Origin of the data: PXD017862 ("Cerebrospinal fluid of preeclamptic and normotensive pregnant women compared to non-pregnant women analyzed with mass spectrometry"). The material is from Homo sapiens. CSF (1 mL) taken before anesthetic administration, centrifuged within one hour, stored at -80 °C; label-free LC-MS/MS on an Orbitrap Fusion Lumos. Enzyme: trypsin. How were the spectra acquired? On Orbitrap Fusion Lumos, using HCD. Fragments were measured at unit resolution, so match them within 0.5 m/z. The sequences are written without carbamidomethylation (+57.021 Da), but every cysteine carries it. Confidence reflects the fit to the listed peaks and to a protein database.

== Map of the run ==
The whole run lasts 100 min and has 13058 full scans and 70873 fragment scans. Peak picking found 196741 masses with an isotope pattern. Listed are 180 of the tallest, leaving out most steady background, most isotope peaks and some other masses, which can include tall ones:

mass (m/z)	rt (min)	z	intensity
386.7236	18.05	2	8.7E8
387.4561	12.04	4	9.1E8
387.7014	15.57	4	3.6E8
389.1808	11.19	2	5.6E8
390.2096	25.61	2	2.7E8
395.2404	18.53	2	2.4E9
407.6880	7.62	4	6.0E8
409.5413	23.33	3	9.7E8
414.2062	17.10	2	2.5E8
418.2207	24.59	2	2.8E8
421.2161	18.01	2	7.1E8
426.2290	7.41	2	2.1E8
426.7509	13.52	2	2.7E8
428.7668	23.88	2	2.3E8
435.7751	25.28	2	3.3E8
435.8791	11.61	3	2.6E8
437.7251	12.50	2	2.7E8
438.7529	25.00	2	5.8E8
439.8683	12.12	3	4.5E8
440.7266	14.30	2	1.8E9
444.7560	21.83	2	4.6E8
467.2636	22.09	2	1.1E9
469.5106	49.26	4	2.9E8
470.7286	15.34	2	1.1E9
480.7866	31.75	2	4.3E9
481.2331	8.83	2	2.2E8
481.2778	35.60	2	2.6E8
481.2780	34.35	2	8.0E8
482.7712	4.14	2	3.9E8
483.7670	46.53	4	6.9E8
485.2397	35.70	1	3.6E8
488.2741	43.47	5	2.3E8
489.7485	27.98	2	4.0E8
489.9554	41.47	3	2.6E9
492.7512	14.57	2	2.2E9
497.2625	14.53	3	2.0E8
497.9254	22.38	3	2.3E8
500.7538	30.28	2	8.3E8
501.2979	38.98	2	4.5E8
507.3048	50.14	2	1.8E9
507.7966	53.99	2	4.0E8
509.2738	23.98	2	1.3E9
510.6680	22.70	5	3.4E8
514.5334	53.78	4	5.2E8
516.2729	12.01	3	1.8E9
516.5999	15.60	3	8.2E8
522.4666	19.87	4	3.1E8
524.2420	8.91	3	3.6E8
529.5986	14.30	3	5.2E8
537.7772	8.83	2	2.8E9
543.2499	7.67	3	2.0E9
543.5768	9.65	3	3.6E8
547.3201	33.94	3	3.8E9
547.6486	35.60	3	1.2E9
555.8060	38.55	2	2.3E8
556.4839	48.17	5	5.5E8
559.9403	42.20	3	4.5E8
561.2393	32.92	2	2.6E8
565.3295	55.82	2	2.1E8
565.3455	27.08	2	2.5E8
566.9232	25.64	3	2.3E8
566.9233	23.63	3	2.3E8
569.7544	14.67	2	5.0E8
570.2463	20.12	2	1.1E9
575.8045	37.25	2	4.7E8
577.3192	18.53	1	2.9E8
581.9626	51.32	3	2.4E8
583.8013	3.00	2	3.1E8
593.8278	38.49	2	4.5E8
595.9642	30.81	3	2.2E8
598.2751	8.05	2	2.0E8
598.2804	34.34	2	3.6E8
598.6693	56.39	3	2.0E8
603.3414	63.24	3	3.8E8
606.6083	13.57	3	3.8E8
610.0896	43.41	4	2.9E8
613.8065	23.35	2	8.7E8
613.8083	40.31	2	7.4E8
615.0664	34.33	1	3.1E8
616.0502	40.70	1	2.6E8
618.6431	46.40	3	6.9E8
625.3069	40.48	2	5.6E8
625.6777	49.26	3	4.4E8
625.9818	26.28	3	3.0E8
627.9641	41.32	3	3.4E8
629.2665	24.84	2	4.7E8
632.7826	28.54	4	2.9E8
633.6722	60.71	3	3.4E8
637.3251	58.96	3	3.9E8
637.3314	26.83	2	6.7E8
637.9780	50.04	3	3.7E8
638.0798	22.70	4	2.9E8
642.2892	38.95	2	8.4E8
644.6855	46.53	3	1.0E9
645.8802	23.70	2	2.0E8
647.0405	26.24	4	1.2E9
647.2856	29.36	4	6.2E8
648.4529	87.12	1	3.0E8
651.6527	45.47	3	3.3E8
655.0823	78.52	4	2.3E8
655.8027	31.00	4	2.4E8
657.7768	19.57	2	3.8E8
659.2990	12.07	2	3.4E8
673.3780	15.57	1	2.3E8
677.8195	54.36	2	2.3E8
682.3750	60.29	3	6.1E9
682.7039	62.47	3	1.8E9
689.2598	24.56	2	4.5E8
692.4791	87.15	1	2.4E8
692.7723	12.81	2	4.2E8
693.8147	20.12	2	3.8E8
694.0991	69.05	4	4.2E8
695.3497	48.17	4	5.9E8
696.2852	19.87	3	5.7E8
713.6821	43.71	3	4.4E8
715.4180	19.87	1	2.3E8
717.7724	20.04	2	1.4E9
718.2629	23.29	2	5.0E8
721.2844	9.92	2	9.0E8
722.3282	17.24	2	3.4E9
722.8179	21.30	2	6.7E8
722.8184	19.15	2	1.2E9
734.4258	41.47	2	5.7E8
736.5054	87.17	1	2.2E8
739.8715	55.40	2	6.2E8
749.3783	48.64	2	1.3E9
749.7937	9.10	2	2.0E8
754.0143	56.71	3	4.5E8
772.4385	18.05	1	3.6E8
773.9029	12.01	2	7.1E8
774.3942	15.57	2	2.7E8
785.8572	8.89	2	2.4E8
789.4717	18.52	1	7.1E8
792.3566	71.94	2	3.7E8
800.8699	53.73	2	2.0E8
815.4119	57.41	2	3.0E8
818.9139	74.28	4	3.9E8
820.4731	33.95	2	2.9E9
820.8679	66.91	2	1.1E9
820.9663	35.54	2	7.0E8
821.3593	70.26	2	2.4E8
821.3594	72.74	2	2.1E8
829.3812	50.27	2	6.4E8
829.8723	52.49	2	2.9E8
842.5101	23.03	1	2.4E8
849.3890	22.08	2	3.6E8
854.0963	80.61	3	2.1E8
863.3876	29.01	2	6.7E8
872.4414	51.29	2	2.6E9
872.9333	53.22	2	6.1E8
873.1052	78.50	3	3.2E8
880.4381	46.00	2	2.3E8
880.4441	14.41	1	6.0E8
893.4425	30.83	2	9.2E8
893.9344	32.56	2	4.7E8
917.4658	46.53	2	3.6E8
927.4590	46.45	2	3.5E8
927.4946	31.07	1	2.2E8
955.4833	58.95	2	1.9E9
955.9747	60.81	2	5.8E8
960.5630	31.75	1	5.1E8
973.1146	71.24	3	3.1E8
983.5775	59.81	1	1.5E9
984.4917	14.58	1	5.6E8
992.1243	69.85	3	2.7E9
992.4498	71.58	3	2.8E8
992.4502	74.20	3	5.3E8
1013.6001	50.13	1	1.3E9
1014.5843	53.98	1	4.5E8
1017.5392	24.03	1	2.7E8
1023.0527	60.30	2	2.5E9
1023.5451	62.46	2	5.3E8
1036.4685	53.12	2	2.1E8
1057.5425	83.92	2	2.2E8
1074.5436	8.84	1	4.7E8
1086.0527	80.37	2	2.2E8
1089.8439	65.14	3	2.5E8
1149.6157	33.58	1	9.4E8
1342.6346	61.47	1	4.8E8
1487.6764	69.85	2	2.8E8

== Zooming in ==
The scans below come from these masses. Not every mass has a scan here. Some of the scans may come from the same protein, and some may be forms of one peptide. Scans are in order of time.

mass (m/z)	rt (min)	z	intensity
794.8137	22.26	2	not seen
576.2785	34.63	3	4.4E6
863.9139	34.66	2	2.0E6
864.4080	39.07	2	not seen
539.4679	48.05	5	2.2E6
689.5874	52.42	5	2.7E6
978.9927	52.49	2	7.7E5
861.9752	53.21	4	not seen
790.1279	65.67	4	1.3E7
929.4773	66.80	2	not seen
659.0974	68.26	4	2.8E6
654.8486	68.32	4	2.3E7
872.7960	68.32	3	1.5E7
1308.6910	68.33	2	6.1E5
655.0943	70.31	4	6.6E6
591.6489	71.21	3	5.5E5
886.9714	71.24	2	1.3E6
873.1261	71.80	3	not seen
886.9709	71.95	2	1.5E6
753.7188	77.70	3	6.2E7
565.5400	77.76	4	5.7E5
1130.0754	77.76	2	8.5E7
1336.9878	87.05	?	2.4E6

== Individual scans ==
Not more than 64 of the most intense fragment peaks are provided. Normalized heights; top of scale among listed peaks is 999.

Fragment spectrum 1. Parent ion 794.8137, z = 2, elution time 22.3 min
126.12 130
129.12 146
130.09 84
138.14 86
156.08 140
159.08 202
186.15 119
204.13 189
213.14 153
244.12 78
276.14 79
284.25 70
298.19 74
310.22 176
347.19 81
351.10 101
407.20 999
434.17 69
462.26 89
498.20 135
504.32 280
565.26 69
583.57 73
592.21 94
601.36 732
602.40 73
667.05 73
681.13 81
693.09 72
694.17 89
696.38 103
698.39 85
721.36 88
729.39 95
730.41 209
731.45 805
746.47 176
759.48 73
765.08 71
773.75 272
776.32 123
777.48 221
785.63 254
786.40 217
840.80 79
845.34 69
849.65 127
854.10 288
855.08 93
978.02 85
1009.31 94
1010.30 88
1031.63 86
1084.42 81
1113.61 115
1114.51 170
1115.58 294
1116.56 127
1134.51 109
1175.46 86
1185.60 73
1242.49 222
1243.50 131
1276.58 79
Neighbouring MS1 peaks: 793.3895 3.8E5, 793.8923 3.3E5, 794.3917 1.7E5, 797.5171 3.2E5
Hits:
1) WCGTTQ(+0.98)NYDADQ(+0.98)K, low
2) WCGTTQN(+0.98)YDADQ(+0.98)K, very low
From: Fibronectin (FN1, P02751), if the peptide is right
Peak assignments, taking the likeliest candidate: y2 276.14 | y4 462.26 | y7 854.10 | y9 1084.42 | y10 1185.60 | y11 1242.49 | b2 347.19 | y1-H2O 129.12 | prec-H2O++ 785.63 | y7 iso1 855.08 | y11 iso1 1243.50

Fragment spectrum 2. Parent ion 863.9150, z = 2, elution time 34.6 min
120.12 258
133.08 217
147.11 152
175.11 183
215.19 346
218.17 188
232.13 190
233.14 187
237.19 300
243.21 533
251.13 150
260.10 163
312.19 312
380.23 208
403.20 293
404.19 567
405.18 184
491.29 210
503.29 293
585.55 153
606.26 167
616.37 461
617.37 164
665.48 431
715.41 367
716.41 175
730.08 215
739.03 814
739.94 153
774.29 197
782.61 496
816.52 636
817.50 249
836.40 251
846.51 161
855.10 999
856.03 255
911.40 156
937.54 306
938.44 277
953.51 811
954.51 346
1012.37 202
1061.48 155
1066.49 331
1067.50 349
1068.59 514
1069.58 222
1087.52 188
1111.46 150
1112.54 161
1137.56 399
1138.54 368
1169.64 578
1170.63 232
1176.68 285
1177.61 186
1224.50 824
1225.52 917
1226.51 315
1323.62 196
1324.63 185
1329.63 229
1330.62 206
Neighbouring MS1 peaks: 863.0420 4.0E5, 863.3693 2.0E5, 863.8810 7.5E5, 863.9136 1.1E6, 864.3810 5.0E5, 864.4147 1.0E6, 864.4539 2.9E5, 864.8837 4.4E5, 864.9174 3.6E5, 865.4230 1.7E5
Hits:
1) YSFCTDHTVLVQTR, very high
From: Fibronectin (FN1, P02751)
Peak assignments: y1 175.11 | y3 404.19 | y4 503.29 | y5 616.37 | y6 715.41 | y7 816.52 | y8 953.51 | y9 1068.59 | y10 1169.64 | y10++ 585.55 | y11 1329.63 | y11++ 665.48 | y12++ 739.03 | y13++ 782.61 | b2 251.13 | b6 774.29 | b7 911.40 | b8 1012.37 | b9 1111.46 | b10 1224.50 | b11 1323.62 | b3-H2O 380.23 | prec-H2O++ 855.10 | F immonium 120.12 | y3 iso1 405.18 | y5 iso1 617.37 | y6 iso1 716.41 | y7 iso1 817.50 | y8 iso1 954.51 | y9 iso1 1069.58 | y10 iso1 1170.63 | b11 iso1 1324.63 | y11 iso1 1330.62

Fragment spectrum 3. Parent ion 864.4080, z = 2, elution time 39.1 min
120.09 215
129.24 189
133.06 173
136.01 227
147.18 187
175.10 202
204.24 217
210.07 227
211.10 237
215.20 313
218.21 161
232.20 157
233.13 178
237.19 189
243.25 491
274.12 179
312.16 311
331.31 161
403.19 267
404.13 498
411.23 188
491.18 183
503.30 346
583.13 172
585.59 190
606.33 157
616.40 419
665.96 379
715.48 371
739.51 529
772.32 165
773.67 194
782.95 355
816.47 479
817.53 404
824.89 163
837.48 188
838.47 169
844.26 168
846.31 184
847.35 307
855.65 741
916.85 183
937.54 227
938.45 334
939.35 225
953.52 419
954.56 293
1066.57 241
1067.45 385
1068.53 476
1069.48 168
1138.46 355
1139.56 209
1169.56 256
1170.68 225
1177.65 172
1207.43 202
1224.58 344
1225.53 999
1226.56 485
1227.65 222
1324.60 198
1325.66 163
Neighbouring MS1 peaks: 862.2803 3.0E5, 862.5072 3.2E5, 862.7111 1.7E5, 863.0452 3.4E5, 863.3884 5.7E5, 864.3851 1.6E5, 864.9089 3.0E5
Hits: not identified

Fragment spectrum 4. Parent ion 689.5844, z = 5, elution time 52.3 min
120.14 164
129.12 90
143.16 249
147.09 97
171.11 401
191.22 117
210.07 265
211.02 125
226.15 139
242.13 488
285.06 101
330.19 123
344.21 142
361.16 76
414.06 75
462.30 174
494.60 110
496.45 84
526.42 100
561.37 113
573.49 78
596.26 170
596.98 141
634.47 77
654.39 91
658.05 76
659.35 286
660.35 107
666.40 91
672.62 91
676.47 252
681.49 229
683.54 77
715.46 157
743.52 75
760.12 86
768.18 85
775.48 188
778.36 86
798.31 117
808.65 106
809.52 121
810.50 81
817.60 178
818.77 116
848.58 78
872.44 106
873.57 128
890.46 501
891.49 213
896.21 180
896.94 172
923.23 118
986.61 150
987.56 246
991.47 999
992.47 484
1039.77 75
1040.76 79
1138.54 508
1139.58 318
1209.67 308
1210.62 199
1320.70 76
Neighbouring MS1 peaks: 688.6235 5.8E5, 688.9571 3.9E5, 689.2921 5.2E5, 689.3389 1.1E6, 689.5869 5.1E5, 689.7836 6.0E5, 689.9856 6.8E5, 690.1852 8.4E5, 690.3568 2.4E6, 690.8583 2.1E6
Hits:
1) KKTDELPQLVTLPHPNLHGPEILDVPSTVQK, high
From: Fibronectin (FN1, P02751)
Peak assignments: y1 147.09 | y6 659.35 | y8 873.57 | y9 986.61 | y19++ 1039.77 | b6 715.46 | y1-H2O or b2++ 129.12 | a3 or y6++ 330.19 | y18++ or y27+++ 991.47 | y6 iso1 660.35

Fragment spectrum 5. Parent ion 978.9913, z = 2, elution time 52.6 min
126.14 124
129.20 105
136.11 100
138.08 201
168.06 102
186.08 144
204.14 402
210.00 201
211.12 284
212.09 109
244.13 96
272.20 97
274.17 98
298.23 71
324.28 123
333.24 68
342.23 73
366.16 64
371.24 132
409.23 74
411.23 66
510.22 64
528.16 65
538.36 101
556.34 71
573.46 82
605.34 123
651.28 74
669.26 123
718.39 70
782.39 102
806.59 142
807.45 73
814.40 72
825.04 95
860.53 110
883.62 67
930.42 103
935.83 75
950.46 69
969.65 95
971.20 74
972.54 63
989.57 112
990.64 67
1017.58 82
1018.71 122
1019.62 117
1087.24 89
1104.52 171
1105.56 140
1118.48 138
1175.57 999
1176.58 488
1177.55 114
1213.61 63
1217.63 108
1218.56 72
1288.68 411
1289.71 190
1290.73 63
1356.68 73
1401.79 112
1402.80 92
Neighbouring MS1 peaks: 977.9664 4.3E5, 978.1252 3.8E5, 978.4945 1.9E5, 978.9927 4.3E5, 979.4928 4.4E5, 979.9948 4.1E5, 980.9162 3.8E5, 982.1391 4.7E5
Hits:
1) EESPLLIGQ(+0.98)Q(+0.98)STVSDVPR, very high
From: Fibronectin (FN1, P02751)
Peak assignments: y2 272.20 | y3 371.24 | y5 573.46 | y8 860.53 | y9 989.57 | y10 1118.48 | y11 1175.57 | y12 1288.68 | y13 1401.79 | y15++ 806.59 | b6 669.26 | b7 782.39 | y9-NH3 972.54 | b5-H2O 538.36 | b6-H2O 651.28 | b9-H2O 950.46 | a5 528.16 | a13 1356.68 | y9 iso1 990.64 | y11 iso1 1176.58 | y12 iso1 1289.71 | y13 iso1 1402.80

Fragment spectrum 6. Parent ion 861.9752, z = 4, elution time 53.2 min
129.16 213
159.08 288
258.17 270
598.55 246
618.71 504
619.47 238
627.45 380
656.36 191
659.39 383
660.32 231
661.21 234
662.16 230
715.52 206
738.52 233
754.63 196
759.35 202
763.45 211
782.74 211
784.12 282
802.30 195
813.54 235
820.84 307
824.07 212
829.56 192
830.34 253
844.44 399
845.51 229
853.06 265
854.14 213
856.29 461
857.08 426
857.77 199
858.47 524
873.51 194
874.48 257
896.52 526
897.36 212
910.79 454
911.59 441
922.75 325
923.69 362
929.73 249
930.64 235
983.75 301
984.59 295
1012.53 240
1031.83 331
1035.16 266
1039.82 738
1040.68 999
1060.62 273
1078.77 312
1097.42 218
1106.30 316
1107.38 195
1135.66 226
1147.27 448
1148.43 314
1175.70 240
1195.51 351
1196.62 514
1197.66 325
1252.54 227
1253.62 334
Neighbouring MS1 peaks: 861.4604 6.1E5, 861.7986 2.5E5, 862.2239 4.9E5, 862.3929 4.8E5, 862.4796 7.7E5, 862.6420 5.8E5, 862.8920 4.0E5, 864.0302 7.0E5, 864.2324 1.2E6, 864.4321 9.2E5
Hits:
1) KKTDELPQLVTLPHPNLHGPEILDVPSTVQ(+0.98)K, low
2) KKTDELPQLVTLPHPN(+0.98)LHGPEILDVPSTVQK, very low
From: Fibronectin (FN1, P02751), if the peptide is right
Peak assignments, taking the likeliest candidate: y7 759.35 | y8 874.48 | y17++ 922.75 | y19++ 1039.82 | y21++ 1147.27 | y22++ 1196.62 | y30+++ 1106.30 | b6 715.52 | b11++ 627.45 | b18++ 1031.83 | b21+++ 782.74 | b24+++ 896.52 | y2-H2O 258.17 | b10-NH3 1135.66 | b2++ or y1-H2O 129.16 | b11 or y23++ 1253.62

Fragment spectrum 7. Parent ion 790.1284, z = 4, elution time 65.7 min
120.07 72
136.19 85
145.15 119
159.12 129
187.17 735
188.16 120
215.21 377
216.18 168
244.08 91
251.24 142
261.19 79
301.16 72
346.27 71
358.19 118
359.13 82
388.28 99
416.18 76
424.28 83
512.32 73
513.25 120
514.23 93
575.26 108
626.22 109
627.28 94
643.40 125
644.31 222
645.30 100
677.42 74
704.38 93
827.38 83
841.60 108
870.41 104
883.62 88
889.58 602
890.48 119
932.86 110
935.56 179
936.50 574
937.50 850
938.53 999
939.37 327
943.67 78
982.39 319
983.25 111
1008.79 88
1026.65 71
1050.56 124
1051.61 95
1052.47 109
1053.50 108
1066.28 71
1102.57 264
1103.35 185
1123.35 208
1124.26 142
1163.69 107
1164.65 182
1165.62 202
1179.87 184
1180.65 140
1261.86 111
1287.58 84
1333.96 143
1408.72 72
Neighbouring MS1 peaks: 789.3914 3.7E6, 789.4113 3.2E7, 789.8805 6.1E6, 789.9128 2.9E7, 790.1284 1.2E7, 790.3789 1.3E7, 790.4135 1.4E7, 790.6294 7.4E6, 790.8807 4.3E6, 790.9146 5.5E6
Hits:
1) TLMFGSYLDDEKNWGLSFYADKPETTK isolated at M+1, very low
2) TLMFGSYLDDEKN(+0.98)WGLSFYADKPETTK, very low
From: Alpha-1-acid glycoprotein 2 (ORM2, P19652), if the peptide is right
Peak assignments, taking the likeliest candidate: y5 575.26 | y8 889.58 | y9 1052.47 | b2 215.21 | b3 346.27 | a2 187.17 | F immonium 120.07 | Y immonium 136.19 | W immonium 159.12 | y8 iso1 890.48

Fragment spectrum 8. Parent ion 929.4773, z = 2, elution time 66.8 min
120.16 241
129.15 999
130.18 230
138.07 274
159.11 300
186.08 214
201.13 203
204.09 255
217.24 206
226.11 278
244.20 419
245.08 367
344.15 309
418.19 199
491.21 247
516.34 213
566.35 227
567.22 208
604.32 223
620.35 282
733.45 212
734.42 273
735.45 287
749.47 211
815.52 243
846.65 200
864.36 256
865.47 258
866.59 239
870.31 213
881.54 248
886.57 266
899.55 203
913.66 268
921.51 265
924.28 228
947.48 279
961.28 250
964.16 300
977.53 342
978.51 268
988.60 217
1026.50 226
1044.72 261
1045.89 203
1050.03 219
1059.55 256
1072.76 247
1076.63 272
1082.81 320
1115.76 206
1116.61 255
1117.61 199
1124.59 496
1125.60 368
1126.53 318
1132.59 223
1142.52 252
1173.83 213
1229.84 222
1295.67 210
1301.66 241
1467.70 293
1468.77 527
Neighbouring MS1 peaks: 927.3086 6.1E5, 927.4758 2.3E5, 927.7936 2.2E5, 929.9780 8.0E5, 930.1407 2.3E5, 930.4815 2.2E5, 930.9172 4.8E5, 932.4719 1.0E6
Hits:
1) FN(+0.98)KPFVFLMIEQ(+0.98)NTK, low
From: Alpha-1-antitrypsin (SERPINA1, P01009), if the peptide is right
Peak assignments: y4 491.21 | y5 620.35 | y6 733.45 | y7 864.36 | y8 977.53 | y9 1124.59 | y12 1467.70 | b6 734.42 | b7 881.54 | y1-H2O 129.15 | a12 1468.77 | y8 iso1 978.51

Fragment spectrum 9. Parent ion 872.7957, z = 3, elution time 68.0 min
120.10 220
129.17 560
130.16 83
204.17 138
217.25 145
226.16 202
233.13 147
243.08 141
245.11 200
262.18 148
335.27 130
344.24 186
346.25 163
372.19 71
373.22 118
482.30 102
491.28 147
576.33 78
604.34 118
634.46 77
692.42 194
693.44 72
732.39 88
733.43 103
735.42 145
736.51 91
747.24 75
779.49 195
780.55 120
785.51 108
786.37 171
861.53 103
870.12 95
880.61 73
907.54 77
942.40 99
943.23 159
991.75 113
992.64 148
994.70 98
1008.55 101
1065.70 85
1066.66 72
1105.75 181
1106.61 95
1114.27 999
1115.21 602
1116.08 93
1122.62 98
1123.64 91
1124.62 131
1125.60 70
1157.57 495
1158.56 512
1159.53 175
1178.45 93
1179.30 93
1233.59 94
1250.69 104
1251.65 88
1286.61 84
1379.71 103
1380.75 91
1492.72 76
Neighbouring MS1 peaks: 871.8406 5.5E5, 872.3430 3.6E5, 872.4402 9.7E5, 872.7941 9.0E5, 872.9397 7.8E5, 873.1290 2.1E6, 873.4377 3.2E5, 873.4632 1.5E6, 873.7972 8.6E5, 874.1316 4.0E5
Hits:
1) FNKPFVFLMIEQNTKSPLFMGK, very high
From: Alpha-1-antitrypsin (SERPINA1, P01009)
Peak assignments: y2 204.17 | y3 335.27 | y4 482.30 | y6 692.42 | y7 779.49 | y8 907.54 | y9 1008.55 | y10 1122.62 | y11 1250.69 | y12 1379.71 | y13 1492.72 | y13++ 747.24 | y16++ 942.40 | y18++ 1065.70 | y19++ 1114.27 | y20++ 1178.45 | b2 262.18 | b5 634.46 | b6 733.43 | b7 880.61 | b9 1124.62 | y1-H2O 129.17 | b2-NH3 245.11 | b3-H2O 372.19 | b3-NH3 373.22 | F immonium 120.10 | y6 iso1 693.44 | y7 iso1 780.55 | b9 iso1 1125.60 | y11 iso1 1251.65 | y12 iso1 1380.75

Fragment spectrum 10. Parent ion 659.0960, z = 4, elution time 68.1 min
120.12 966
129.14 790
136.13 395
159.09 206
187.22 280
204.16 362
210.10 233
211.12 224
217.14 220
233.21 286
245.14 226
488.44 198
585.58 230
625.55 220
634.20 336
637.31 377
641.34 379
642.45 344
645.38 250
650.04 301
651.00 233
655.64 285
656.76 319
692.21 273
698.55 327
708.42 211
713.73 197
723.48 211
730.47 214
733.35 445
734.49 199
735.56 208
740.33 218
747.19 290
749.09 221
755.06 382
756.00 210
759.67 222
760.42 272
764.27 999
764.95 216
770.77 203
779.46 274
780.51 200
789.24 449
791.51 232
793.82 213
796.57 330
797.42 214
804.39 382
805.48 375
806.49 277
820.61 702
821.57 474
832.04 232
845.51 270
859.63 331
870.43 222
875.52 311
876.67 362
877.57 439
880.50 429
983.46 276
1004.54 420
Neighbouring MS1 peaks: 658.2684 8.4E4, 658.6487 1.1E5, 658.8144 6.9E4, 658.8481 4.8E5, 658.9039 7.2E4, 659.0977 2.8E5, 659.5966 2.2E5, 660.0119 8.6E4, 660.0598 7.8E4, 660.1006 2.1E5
Hits:
1) FNKPFVFLM(+15.99)IEQNTKSPLFMGK isolated at M+1, moderate
2) FNKPFVFLMIEQ(+0.98)NTKSPLFM(+15.99)GK, very low
From: Alpha-1-antitrypsin (SERPINA1, P01009)
Peak assignments, taking the likeliest candidate: y2 204.16 | y7 779.46 | y14++ 820.61 | b6 733.35 | b7 880.50 | y1-H2O 129.14 | b2-NH3 245.14 | b5 or y16+++ 634.20 | y6 or b11++ 692.21 | y13++ or b12-H2O++ 747.19 | F immonium 120.12 | b6 iso1 734.49

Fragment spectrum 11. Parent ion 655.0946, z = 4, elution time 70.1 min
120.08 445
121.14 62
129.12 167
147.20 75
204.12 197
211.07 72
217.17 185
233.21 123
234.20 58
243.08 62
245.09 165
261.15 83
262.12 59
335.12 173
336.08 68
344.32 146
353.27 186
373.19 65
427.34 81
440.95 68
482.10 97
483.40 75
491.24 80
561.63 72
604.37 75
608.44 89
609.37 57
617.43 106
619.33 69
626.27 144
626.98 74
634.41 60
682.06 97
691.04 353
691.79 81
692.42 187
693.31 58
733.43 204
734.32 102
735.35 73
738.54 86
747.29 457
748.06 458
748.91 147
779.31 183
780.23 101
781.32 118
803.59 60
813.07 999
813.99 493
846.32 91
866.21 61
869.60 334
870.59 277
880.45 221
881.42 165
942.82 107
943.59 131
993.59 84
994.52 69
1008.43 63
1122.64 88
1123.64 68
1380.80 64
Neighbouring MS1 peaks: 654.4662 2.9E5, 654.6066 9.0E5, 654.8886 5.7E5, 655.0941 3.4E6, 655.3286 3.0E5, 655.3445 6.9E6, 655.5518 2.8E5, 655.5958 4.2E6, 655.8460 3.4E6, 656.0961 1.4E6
Against scan 9, the neutral mass is about 0.98 Da heavier. The peaks in common include scan 9's y3, y4, y6, y7, y9, y10, y13++ and y16++.
Hits:
1) FNKPFVFLMIEQ(+0.98)NTKSPLFMGK, moderate
2) FNKPFVFLMIEQN(+0.98)TKSPLFMGK, very low
From: Alpha-1-antitrypsin (SERPINA1, P01009)
Peak assignments, taking the likeliest candidate: y1 147.20 | y2 204.12 | y3 335.12 | y4 482.10 | y6 692.42 | y7 779.31 | y9 1008.43 | y10 1122.64 | y11++ 626.27 | y12 1380.80 | y12++ 691.04 | y13++ 747.29 | y14++ 813.07 | y15++ 869.60 | y16++ 942.82 | b2 262.12 | b5 634.41 | b6 733.43 | b7 880.45 | b7++ 440.95 | b8 993.59 | b10++ 619.33 | y1-H2O 129.12 | y12-H2O++ 682.06 | y13-H2O++ 738.54 | b2-NH3 245.09 | b3-NH3 373.19 | y11-H2O++ or b5-NH3 617.43 | F immonium 120.08 | y6 iso1 693.31 | b6 iso1 734.32 | y7 iso1 780.23 | y10 iso1 1123.64

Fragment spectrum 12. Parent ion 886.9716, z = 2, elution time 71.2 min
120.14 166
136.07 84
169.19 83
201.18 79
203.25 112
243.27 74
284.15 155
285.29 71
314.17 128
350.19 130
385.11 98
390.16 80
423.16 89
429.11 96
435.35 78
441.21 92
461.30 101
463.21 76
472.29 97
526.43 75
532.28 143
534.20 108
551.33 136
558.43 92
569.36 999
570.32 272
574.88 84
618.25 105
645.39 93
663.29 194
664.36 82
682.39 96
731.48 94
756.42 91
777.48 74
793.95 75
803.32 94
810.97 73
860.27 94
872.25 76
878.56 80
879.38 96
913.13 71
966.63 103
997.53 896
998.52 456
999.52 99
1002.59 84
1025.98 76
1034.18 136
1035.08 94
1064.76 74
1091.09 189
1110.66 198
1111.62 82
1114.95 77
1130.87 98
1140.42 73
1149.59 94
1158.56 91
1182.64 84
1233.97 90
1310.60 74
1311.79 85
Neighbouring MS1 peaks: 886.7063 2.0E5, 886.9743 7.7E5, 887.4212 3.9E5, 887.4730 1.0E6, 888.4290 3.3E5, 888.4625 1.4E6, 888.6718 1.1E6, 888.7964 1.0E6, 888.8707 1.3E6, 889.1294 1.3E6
Hits:
1) AMFLEAIPMSIPPEVK, very high
From: Alpha-1-antitrypsin (SERPINA1, P01009)
Peak assignments: y4 472.29 | y5 569.36 | y6 682.39 | y9 997.53 | y10 1110.66 | y12 1310.60 | b2 203.25 | b3 350.19 | b4 463.21 | b6 663.29 | y5-H2O 551.33 | b6-H2O 645.39 | a4 435.35 | F immonium 120.14 | y5 iso1 570.32 | b6 iso1 664.36 | y9 iso1 998.52 | y10 iso1 1111.62

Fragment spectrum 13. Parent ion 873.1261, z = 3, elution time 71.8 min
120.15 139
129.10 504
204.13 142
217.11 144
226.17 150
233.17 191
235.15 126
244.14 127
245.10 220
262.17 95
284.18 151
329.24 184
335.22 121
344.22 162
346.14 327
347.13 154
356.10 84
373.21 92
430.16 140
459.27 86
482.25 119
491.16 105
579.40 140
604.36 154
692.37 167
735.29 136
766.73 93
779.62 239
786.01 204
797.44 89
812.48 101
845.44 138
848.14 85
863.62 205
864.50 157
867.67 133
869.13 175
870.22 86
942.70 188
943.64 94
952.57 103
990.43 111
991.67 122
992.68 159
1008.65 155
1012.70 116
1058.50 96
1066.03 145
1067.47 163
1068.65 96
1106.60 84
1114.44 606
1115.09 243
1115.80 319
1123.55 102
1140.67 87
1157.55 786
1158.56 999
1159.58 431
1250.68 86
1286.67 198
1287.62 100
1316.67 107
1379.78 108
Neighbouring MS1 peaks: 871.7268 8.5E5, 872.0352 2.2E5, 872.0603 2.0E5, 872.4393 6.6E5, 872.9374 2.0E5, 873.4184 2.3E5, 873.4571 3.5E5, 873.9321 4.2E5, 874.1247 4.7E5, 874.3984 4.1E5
Hits:
1) FNKPFVFLMIEQN(+0.98)TKSPLFMGK, low
2) FNKPFVFLMIEQNTKSPLFMGK isolated at M+1, very low
From: Alpha-1-antitrypsin (SERPINA1, P01009), if the peptide is right
Peak assignments, taking the likeliest candidate: y2 204.13 | y3 335.22 | y4 482.25 | y6 692.37 | y7 779.62 | y9 1008.65 | y10 1123.55 | y17++ 992.68 | y18++ 1066.03 | y19++ 1114.44 | b2 262.17 | y1-H2O 129.10 | y9-NH3 991.67 | b2-NH3 245.10 | b3-NH3 373.21 | b2-H2O or b4++ 244.14 | y10-NH3 or b9-H2O 1106.60 | F immonium 120.15

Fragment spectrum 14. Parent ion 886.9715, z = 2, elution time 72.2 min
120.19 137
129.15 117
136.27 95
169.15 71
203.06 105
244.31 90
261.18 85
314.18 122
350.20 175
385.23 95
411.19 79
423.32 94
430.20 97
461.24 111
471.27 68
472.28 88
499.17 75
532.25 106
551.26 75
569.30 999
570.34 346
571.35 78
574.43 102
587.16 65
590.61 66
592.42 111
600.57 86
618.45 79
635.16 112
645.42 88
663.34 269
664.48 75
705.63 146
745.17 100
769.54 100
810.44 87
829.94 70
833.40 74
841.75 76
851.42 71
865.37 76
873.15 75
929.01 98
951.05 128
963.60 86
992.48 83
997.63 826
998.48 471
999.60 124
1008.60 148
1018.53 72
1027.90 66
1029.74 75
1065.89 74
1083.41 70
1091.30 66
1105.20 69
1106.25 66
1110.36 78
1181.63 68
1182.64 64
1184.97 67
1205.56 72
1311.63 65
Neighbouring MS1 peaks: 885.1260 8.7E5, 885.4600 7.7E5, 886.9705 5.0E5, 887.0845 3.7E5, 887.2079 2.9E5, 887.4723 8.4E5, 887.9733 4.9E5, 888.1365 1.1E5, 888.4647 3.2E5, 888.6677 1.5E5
The same precursor as scan 12. Shared peaks include scan 12's b2, b3, b6, y4, y5 and y9.
Hits:
1) AMFLEAIPMSIPPEVK, very high
From: Alpha-1-antitrypsin (SERPINA1, P01009)
Peak assignments: y4 472.28 | y5 569.30 | y7 769.54 | y9 997.63 | y11 1181.63 | y15++ 851.42 | b2 203.06 | b3 350.20 | b5 592.42 | b6 663.34 | y1-H2O 129.15 | y5-H2O 551.26 | b5-H2O 574.43 | b6-H2O 645.42 | F immonium 120.19 | y5 iso1 570.34 | y9 iso1 998.48

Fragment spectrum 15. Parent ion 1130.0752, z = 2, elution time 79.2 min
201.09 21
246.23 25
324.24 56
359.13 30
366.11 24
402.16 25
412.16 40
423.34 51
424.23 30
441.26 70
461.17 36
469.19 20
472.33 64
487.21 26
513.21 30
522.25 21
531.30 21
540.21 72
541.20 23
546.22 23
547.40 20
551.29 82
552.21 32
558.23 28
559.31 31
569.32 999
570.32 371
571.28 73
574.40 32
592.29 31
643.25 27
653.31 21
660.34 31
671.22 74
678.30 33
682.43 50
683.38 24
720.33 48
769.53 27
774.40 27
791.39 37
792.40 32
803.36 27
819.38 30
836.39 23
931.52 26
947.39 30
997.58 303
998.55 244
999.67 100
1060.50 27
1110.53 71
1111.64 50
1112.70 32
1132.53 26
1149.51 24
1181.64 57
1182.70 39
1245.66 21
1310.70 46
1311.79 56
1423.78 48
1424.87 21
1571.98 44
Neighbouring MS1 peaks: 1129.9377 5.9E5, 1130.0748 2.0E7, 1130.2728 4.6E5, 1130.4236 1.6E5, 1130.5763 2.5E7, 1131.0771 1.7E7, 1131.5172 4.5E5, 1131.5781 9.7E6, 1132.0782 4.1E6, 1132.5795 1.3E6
Against scan 12, this peptide measures about 486.21 Da heavier. The peaks in common include scan 12's y4, y5, y6, y9, y10 and y12. Shifted by that mass: scan 12's b3 to 836.39 (b9 here), b6 to 1149.51 (b12 here).
Hits:
1) GTEAAGAMFLEAIPMSIPPEVK, very high
From: Alpha-1-antitrypsin (SERPINA1, P01009)
Peak assignments: y2 246.23 | y4 472.33 | y5 569.32 | y6 682.43 | y7 769.53 | y9 997.58 | y10 1110.53 | y11 1181.64 | y12 1310.70 | y13 1423.78 | b4 359.13 | b6 487.21 | b7 558.23 | b9 836.39 | b12 1149.51 | y5-H2O 551.29 | b5-H2O 412.16 | b6-H2O 469.19 | b7-H2O 540.21 | b8-H2O 671.22 | b10-H2O 931.52 | b11-H2O 1060.50 | a5 402.16 | y5 iso1 570.32 | y6 iso1 683.38 | y9 iso1 998.55 | y10 iso1 1111.64 | y11 iso1 1182.70 | y13 iso1 1424.87

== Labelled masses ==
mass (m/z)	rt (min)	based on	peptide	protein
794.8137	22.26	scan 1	WCGTTQ(+0.98)NYDADQ(+0.98)K (uncertain)	FN1, if the peptide is right
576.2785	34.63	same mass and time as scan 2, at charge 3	YSFCTDHTVLVQTR	FN1
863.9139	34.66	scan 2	YSFCTDHTVLVQTR	FN1
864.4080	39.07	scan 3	unlabelled	-
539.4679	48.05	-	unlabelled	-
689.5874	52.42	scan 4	KKTDELPQLVTLPHPNLHGPEILDVPSTVQK	FN1
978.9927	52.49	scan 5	EESPLLIGQ(+0.98)Q(+0.98)STVSDVPR	FN1
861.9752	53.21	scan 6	KKTDELPQLVTLPHPNLHGPEILDVPSTVQ(+0.98)K (only a guess)	FN1, if the peptide is right
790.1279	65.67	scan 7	TLMFGSYLDDEKNWGLSFYADKPETTK isolated at M+1 (only a guess)	ORM2, if the peptide is right
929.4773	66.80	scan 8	FN(+0.98)KPFVFLMIEQ(+0.98)NTK (uncertain)	SERPINA1, if the peptide is right
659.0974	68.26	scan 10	FNKPFVFLM(+15.99)IEQNTKSPLFMGK isolated at M+1 (modification uncertain)	SERPINA1
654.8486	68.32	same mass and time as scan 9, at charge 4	FNKPFVFLMIEQNTKSPLFMGK	SERPINA1
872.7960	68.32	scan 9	FNKPFVFLMIEQNTKSPLFMGK	SERPINA1
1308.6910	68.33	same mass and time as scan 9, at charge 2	FNKPFVFLMIEQNTKSPLFMGK	SERPINA1
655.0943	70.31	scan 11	FNKPFVFLMIEQ(+0.98)NTKSPLFMGK (site uncertain)	SERPINA1
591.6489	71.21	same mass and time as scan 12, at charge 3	AMFLEAIPMSIPPEVK	SERPINA1
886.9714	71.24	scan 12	AMFLEAIPMSIPPEVK	SERPINA1
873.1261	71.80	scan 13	FNKPFVFLMIEQN(+0.98)TKSPLFMGK (only a guess)	SERPINA1, if the peptide is right
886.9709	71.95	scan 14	AMFLEAIPMSIPPEVK	SERPINA1
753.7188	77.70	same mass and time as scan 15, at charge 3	GTEAAGAMFLEAIPMSIPPEVK	SERPINA1
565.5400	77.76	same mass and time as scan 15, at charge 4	GTEAAGAMFLEAIPMSIPPEVK	SERPINA1
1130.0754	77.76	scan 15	GTEAAGAMFLEAIPMSIPPEVK	SERPINA1
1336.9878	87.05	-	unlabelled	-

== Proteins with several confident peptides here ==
- Scans 2, 4 and 5: 3 peptides of Fibronectin (FN1, P02751). These scans cover residues 398-411, 1526-1543 and 2080-2110 of its 2477 residues. Scans 1 and 6 may belong here too.
- Scans 9, 10, 11, 12, 14 and 15: 3 peptides of Alpha-1-antitrypsin (SERPINA1, P01009). These scans cover residues 368-411 of its 418 residues. Scans 8 and 13 may belong here too.